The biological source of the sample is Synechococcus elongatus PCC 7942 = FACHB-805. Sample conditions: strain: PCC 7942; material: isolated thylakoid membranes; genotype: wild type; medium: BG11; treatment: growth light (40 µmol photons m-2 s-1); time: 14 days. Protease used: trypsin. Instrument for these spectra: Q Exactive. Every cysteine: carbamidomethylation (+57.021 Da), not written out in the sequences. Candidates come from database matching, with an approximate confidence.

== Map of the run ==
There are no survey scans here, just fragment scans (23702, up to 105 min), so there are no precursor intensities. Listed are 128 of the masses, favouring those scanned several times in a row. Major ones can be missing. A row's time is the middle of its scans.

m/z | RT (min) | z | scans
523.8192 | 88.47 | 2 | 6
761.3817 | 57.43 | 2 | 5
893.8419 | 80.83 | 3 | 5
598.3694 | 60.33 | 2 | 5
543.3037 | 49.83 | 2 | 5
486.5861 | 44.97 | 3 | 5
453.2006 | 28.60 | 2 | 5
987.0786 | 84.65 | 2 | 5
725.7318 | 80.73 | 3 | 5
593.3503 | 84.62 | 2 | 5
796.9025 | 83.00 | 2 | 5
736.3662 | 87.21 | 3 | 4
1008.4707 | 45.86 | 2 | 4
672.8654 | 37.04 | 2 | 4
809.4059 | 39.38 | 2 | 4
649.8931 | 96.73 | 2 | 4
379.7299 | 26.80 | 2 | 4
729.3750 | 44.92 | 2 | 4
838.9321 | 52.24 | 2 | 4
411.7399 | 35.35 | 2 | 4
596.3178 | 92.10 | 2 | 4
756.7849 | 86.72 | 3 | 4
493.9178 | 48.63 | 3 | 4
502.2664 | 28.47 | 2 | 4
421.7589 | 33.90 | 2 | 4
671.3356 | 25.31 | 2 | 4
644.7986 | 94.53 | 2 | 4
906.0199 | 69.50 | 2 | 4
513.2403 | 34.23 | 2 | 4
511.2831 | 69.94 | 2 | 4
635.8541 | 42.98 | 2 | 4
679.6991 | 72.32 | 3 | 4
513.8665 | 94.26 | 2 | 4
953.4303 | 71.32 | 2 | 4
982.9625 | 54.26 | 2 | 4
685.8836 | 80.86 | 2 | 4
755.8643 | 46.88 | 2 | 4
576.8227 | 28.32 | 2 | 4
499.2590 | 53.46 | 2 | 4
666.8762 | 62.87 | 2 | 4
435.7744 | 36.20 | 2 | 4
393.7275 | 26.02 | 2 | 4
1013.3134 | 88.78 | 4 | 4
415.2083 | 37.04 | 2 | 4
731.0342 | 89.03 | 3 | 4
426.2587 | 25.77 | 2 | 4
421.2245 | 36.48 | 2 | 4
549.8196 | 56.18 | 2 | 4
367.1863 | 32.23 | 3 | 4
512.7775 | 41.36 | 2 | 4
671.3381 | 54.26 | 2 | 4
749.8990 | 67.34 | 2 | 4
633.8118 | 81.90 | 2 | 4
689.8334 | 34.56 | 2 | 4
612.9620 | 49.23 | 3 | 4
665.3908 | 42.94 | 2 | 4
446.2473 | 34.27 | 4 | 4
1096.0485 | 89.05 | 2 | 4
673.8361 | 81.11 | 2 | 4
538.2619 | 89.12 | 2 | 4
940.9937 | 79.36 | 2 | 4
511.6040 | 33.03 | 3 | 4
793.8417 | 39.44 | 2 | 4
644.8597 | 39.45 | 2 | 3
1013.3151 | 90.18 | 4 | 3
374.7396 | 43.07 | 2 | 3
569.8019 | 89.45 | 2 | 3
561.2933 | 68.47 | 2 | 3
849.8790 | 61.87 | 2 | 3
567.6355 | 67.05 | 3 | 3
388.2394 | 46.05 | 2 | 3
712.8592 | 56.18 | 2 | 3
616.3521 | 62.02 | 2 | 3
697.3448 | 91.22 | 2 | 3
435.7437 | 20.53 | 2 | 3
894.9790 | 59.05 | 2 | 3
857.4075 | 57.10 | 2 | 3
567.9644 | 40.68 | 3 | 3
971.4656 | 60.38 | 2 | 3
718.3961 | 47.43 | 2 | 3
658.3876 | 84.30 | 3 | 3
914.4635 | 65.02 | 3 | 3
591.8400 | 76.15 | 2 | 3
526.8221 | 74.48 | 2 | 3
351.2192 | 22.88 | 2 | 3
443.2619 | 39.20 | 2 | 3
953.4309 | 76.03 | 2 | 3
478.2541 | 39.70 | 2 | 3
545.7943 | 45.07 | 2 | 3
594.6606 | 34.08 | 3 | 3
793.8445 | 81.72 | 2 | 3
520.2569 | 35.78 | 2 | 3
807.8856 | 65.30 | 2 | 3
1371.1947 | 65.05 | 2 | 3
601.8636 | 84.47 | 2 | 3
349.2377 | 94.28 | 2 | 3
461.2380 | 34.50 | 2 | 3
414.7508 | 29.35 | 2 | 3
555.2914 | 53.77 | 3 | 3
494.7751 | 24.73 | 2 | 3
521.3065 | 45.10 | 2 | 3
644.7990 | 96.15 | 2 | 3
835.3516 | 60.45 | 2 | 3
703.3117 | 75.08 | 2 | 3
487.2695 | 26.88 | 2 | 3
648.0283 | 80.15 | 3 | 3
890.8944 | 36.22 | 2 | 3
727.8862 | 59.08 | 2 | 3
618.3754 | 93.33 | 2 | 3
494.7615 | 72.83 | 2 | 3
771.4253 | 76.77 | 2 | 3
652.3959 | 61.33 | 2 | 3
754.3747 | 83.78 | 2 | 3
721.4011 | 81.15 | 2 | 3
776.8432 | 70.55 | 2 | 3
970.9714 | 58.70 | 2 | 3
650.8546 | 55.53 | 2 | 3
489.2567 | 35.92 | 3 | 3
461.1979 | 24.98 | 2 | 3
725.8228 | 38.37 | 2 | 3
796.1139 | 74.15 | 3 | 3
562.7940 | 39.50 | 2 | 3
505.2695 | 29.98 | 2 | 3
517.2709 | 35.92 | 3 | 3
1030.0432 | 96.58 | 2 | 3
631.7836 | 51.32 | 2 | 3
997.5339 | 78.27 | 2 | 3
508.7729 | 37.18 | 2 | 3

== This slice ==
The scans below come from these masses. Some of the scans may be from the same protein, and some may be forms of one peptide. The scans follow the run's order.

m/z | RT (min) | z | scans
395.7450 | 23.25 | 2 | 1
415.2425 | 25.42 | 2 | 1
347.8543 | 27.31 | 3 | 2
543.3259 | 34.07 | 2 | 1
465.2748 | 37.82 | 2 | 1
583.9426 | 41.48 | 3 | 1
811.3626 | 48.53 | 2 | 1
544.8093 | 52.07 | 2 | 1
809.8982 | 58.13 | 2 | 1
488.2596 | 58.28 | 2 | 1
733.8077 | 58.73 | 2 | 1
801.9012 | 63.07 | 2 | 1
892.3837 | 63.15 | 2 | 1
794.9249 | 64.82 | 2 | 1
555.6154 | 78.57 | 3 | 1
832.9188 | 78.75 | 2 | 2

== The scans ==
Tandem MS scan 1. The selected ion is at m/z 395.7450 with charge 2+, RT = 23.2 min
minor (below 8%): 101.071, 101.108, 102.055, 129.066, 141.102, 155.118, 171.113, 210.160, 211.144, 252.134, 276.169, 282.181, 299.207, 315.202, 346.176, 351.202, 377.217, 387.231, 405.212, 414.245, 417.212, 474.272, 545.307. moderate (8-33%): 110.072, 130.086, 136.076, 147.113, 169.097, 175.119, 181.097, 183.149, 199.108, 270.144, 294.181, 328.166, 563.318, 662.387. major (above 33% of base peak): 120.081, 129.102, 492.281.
Assigned peaks: 147.113 y1, 294.181 y2, 492.281 y4, 563.318 y5, 662.387 y6, 299.207 b3, 129.102 y1-H2O, 130.086 y1-NH3, 276.169 y2-H2O, 377.217 y3-H2O, 474.272 y4-H2O, 545.307 y5-H2O, 210.160 b2-H2O, 211.144 b2-NH3, 282.181 b3-NH3, 101.108 a1, 387.231 precursor-NH3++, 141.102 AP-CO internal, 169.097 AP internal, 171.113 VA internal, 181.097 PT-H2O internal, 199.108 PT internal, 252.134 APT-H2O internal, 270.144 APT internal, 328.166 PTF-H2O internal, 346.176 PTF internal, 417.212 APTF internal, 120.081 imm(F)
Peptide: KVAPTFK, 99%

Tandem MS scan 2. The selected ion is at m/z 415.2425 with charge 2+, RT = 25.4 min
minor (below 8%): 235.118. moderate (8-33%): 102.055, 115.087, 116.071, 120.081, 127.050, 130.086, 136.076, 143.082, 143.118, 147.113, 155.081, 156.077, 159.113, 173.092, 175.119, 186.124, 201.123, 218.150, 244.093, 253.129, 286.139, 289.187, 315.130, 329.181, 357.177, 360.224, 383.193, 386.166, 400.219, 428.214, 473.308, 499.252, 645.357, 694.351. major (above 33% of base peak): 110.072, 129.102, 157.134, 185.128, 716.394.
Assigned peaks: no ion series assigned
Peptide: unassigned

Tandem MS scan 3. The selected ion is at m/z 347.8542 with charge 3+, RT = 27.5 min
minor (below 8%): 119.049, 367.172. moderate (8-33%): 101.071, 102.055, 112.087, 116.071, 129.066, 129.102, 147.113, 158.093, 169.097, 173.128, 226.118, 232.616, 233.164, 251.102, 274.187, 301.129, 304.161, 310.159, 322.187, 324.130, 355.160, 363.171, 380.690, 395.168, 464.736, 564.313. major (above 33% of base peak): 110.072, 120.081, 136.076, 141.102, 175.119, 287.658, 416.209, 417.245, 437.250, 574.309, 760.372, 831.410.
Assigned peaks: 175.119 y1, 274.187 y2, 437.250 y3, 574.309 y4, 287.658 y4++, 760.372 y6, 380.690 y6++, 831.410 y7, 416.209 y7++, 464.736 y8++, 310.159 y8+++, 158.093 y1-NH3, 101.071 AG-CO internal, 129.066 AG internal, 141.102 PA-CO internal, 169.097 PA internal, 226.118 PAG internal, 301.129 HY internal, 324.130 GEH internal, 355.160 PAGE internal, 395.168 AGEH internal, 102.055 imm(E), 110.072 imm(H), 112.087 imm(R-NH3), 136.076 imm(Y)
Peptide: IPAGEHYVR, 99%

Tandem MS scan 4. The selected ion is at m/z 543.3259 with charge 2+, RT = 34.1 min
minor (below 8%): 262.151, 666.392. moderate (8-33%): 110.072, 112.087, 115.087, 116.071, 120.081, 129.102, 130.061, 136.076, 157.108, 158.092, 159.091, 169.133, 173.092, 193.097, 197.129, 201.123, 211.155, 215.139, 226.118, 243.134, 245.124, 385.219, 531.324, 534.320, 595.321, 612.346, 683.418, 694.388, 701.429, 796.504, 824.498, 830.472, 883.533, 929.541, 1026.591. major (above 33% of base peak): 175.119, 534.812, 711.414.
Assigned peaks: 175.119 y1, 262.151 y2, 531.324 y5, 701.429 y7, 830.472 y8, 929.541 y9, 385.219 b3, 612.346 b6, 711.414 b7, 824.498 b8, 157.108 y1-H2O, 158.092 y1-NH3, 245.124 y2-NH3, 683.418 y7-H2O, 595.321 b6-NH3, 694.388 b7-NH3, 796.504 a8, 534.320 precursor-H2O++, 534.812 precursor-NH3++, 201.123 IS internal, 112.087 imm(R-NH3)
Peptide: RVEGIGVISR, 99%

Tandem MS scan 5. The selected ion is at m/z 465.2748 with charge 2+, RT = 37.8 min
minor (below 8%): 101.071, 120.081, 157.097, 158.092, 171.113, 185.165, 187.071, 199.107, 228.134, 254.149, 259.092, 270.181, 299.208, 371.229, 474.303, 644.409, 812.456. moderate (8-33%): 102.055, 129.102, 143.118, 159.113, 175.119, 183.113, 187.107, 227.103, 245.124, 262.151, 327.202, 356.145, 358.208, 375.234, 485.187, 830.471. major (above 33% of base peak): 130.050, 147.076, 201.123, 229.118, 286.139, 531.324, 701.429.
Relative to scan 4, this peptide measures about 156.10 Da lighter. The peaks in common include that scan's y1, y2, y5, y7 and y8. Shifted by that mass: scan 4's b3 to 229.118 (b2 here).
Assigned peaks: 175.119 y1, 262.151 y2, 375.234 y3, 474.303 y4, 531.324 y5, 644.409 y6, 701.429 y7, 830.471 y8, 229.118 b2, 286.139 b3, 158.092 y1-NH3, 245.124 y2-NH3, 358.208 y3-NH3, 812.456 y8-H2O, 201.123 a2, 129.102 GV-CO internal, 143.118 GI-CO internal, 157.097 GV internal, 171.113 GI internal, 187.071 EG internal, 228.134 GIG internal, 270.181 IGV internal, 327.202 GIGV internal, 102.055 imm(E)
Peptide: VEGIGVISR, 99%

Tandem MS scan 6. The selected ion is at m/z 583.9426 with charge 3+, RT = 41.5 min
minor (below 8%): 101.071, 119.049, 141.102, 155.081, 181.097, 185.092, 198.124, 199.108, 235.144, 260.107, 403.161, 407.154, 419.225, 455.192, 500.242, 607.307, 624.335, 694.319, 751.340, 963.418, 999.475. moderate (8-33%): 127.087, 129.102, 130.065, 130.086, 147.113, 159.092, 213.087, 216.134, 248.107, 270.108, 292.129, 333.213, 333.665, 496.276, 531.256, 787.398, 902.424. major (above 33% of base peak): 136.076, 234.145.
Assigned peaks: 147.113 y1, 234.145 y2, 333.213 y3, 496.276 y4, 624.335 y5, 787.398 y6, 902.424 y7, 999.475 y8, 500.242 y8++, 216.134 b2, 531.256 b4, 694.319 b5, 751.340 b6, 963.418 b8, 129.102 y1-H2O, 130.086 y1-NH3, 607.307 y5-NH3, 198.124 b2-H2O, 199.108 b2-NH3, 127.087 GP-CO internal, 155.081 GP internal, 185.092 PD-CO internal, 213.087 PD internal, 270.108 GPD internal, 292.129 YQ internal, 403.161 SEW internal, 407.154 DYQ internal, 455.192 YQY internal, 101.071 imm(Q), 136.076 imm(Y), 159.092 imm(W)
Peptide: KSEWYGPDYQYVSK, 99%

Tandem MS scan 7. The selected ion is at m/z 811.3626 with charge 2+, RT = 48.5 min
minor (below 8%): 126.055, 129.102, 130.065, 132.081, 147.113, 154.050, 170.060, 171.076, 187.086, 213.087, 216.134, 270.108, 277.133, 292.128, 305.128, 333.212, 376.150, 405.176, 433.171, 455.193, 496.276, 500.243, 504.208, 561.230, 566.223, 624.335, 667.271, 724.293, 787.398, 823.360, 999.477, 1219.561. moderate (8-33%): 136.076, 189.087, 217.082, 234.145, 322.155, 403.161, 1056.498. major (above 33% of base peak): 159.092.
Compared with scan 6, the neutral mass is about 128.10 Da lighter. Shared peaks include scan 6's y1, y2, y3, y4, y5, y6, y8 and y8++. Shifted by that mass: scan 6's b4 to 403.161 (b3 here), b5 to 566.223 (b4 here).
Assigned peaks: 147.113 y1, 234.145 y2, 333.212 y3, 496.276 y4, 624.335 y5, 787.398 y6, 999.477 y8, 500.243 y8++, 1056.498 y9, 1219.561 y10, 217.082 b2, 403.161 b3, 566.223 b4, 129.102 y1-H2O, 216.134 y2-H2O, 189.087 a2, 213.087 PD internal, 270.108 GPD internal, 292.128 YQ internal, 376.150 PDY internal, 433.171 YGPD internal, 455.193 YQY internal, 504.208 PDYQ internal, 667.271 PDYQY internal, 136.076 imm(Y), 159.092 imm(W)
Peptide: SEWYGPDYQYVSK, 99%

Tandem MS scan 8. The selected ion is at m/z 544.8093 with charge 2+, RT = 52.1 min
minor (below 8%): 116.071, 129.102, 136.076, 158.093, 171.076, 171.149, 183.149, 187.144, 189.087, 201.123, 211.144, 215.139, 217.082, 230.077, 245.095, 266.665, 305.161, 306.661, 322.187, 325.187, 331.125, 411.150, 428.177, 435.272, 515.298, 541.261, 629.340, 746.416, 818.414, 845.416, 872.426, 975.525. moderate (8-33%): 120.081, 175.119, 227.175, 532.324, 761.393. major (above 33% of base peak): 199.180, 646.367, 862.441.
Assigned peaks: 175.119 y1, 322.187 y2, 435.272 y3, 532.324 y4, 266.665 y4++, 646.367 y5, 761.393 y6, 862.441 y7, 975.525 y8, 227.175 b2, 158.093 y1-NH3, 305.161 y2-NH3, 515.298 y4-NH3, 629.340 y5-NH3, 845.416 y7-NH3, 199.180 a2, 183.149 PI-CO internal, 187.144 IT-CO internal, 189.087 TD-CO internal, 211.144 PI internal, 215.139 IT internal, 217.082 TD internal, 230.077 DN internal, 325.187 NPI internal, 331.125 TDN internal, 428.177 TDNP internal, 120.081 imm(F)
Peptide: LITDNPIFR, 99%

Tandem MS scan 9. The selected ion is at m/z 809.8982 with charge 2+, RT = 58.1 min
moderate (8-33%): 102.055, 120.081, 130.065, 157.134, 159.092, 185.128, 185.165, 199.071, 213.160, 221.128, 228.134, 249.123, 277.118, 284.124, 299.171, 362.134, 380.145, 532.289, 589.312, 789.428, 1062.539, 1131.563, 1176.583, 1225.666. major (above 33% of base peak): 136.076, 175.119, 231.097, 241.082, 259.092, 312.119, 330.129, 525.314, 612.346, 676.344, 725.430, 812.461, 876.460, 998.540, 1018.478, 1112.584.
Assigned peaks: 175.119 y1, 532.289 y4, 589.312 y5, 676.344 y6, 789.428 y7, 876.460 y8, 1062.539 y9, 1176.583 y10, 259.092 b2, 330.129 b3, 525.314 y5-CH4SO, 612.346 y6-CH4SO, 725.430 y7-CH4SO, 812.461 y8-CH4SO, 998.540 y9-CH4SO, 1112.584 y10-CH4SO, 1225.666 y11-CH4SO, 241.082 b2-H2O, 312.119 b3-H2O, 102.055 a1, 231.097 a2, 157.134 AL-CO internal, 185.128 AL internal, 228.134 LN internal, 299.171 ALN internal, 159.092 imm(W)
Peptide: EEALNWSLSGPM[+15.9949]LR, 99%

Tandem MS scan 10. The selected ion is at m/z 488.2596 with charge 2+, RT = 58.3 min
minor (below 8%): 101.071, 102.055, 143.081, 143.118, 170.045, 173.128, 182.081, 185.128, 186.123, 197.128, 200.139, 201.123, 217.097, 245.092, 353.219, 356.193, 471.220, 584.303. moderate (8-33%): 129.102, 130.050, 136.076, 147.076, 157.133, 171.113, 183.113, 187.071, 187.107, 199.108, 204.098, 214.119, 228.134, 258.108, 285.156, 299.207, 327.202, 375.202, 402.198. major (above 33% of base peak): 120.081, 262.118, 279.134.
Assigned peaks: 182.081 y1, 279.134 y2, 171.113 b2, 228.134 b3, 327.202 b4, 584.303 b7, 143.118 a2, 200.139 a3, 299.207 a4, 214.119 GGV internal, 258.108 AAD internal, 285.156 GGVA internal, 136.076 imm(Y)
Peptide: IGGVAADLPY, 99%

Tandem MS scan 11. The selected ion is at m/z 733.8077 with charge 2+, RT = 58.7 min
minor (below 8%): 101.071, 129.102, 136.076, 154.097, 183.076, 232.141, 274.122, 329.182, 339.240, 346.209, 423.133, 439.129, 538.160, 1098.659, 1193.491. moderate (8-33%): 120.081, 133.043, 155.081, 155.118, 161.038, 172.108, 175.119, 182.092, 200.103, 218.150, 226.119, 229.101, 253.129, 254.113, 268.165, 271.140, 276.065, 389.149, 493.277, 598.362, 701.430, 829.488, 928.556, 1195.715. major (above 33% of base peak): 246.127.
Assigned peaks: 218.150 y2, 346.209 y3, 493.277 y4, 1193.491 y9, 274.122 b2, 389.149 b3, 129.102 y1-H2O, 329.182 y3-NH3, 133.043 a1, 246.127 a2, 423.133 DFC internal, 439.129 CDY internal, 538.160 DFCD internal, 101.071 imm(Q), 120.081 imm(F), 136.076 imm(Y)
Peptide: CIDFCDYFQAK, 99%

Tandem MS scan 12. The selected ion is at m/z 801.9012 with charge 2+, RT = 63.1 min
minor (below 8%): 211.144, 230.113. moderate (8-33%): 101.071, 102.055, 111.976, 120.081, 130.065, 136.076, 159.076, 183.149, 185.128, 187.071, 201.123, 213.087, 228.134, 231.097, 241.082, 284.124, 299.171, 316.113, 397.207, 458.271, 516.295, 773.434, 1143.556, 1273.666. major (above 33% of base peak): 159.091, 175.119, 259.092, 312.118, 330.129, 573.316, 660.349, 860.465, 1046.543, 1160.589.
Relative to scan 9, the neutral mass is about 15.99 Da lighter. Recurring here: that scan's b2, b3 and y1. Shifted by that mass: that scan's y4 to 516.295, y5 to 573.316, y6 to 660.349, y7 to 773.434, y8 to 860.465.
Assigned peaks: 175.119 y1, 516.295 y4, 573.316 y5, 660.349 y6, 773.434 y7, 860.465 y8, 1046.543 y9, 1160.589 y10, 1273.666 y11, 259.092 b2, 330.129 b3, 1143.556 y10-NH3, 241.082 b2-H2O, 312.118 b3-H2O, 102.055 a1, 231.097 a2, 185.128 AL internal, 201.123 SL internal, 228.134 LN internal, 299.171 ALN internal, 159.091 imm(W)
Peptide: EEALNWSLSGPMLR, 99%

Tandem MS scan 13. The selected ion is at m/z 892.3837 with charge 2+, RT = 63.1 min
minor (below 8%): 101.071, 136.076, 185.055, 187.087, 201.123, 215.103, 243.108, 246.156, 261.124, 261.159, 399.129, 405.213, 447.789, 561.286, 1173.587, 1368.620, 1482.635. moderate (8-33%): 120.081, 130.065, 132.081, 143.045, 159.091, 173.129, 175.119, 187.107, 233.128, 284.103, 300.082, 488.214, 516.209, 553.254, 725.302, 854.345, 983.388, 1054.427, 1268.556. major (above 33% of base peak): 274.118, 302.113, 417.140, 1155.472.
Assigned peaks: 175.119 y1, 246.156 y2, 553.254 y4, 725.302 y6, 854.345 y7, 983.388 y8, 1054.427 y9, 1155.472 y10, 1268.556 y11, 302.113 b2, 417.140 b3, 516.209 b4, 284.103 b2-H2O, 399.129 b3-H2O, 274.118 a2, 488.214 a4, 187.107 DV-CO internal, 215.103 DV internal, 120.081 imm(F), 159.091 imm(W)
Peptide: DWDVITAEEGDCFAR, 99%

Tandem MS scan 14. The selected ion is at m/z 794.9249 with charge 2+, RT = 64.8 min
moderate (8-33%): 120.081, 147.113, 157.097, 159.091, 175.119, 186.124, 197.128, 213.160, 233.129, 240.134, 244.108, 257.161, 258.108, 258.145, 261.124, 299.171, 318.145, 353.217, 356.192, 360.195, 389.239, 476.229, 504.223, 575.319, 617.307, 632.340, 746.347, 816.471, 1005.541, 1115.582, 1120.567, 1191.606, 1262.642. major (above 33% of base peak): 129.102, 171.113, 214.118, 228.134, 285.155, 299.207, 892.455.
Compared with scan 10, this peptide measures about 613.33 Da heavier. Shared peaks include scan 10's b2 and b3. Shifted by that mass: scan 10's y2 to 892.455 (y7 here).
Assigned peaks: 147.113 y1, 389.239 y3, 575.319 y4, 632.340 y5, 892.455 y7, 1005.541 y8, 1120.567 y9, 1191.606 y10, 1262.642 y11, 171.113 b2, 228.134 b3, 129.102 y1-H2O, 258.145 y2-H2O, 157.097 GV internal, 214.118 GGV internal, 233.129 PY-CO internal, 244.108 GW internal, 258.108 AAD internal, 261.124 PY internal, 285.155 GGVA internal, 299.171 GVAA internal, 318.145 PYG internal, 504.223 PYGW internal, 617.307 PYGWL internal, 746.347 PYGWLE internal, 159.091 imm(W)
Peptide: IGGVAADLPYGWLEK, 99%

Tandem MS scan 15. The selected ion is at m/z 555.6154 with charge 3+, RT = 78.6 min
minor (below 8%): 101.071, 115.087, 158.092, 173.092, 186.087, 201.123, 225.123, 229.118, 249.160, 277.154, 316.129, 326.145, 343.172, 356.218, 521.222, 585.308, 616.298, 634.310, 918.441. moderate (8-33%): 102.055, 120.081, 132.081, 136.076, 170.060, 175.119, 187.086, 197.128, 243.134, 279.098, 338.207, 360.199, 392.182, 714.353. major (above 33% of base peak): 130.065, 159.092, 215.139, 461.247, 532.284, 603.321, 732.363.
Assigned peaks: 175.119 y1, 360.199 y3, 461.247 y4, 532.284 y5, 603.321 y6, 732.363 y7, 918.441 y8, 243.134 b2, 356.218 b3, 634.310 b5, 158.092 y1-NH3, 343.172 y3-NH3, 585.308 y6-H2O, 714.353 y7-H2O, 225.123 b2-H2O, 338.207 b3-H2O, 616.298 b5-H2O, 102.055 a1, 215.139 a2, 173.092 AT internal, 186.087 GQ internal, 201.123 DL-CO internal, 229.118 DL internal, 249.160 IY-CO internal, 277.154 IY internal, 279.098 YD internal, 316.129 WE internal, 392.182 IYD internal, 101.071 imm(Q), 136.076 imm(Y), 159.092 imm(W)
Peptide: ELIYDLWEAATGQR, 99%

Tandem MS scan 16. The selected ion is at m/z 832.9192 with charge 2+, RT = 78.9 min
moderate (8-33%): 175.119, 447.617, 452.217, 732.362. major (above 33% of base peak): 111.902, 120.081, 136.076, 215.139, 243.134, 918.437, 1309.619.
Same neutral mass as scan 15, at another charge and at about the same time. Recurring here: scan 15's b2, y1, y7 and y8.
Assigned peaks: 175.119 y1, 732.362 y7, 918.437 y8, 1309.619 y11, 243.134 b2, 215.139 a2, 136.076 imm(Y)
Peptide: ELIYDLWEAATGQR, 90%

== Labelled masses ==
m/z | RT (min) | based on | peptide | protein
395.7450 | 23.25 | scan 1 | KVAPTFK | ndhH
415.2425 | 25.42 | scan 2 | not assigned | -
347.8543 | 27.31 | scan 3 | IPAGEHYVR | ndhH
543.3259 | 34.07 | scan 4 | RVEGIGVISR | ndhH
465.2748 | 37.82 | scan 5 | VEGIGVISR | ndhH
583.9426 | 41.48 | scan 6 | KSEWYGPDYQYVSK | ndhH
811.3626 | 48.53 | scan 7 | SEWYGPDYQYVSK | ndhH
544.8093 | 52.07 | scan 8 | LITDNPIFR | ndhH
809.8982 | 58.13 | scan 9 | EEALNWSLSGPM[+15.9949]LR | ndhH
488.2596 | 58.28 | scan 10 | IGGVAADLPY | ndhH
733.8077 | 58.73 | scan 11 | CIDFCDYFQAK | ndhH
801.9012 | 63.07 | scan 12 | EEALNWSLSGPMLR | ndhH
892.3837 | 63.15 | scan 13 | DWDVITAEEGDCFAR | ndhH
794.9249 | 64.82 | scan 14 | IGGVAADLPYGWLEK | ndhH
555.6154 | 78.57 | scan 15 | ELIYDLWEAATGQR | ndhH
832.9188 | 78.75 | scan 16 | ELIYDLWEAATGQR | ndhH

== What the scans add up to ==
- Scans 1, 3, 4, 5, 6, 7, 8, 9, 10, 11, 12, 13, 14, 15 and 16: 13 peptides of NAD(P)H-quinone oxidoreductase subunit H (ndhH, Q31ME6). These scans cover residues 139-152, 161-186, 193-201, 203-226, 247-261 and 301-330 of its 394 residues.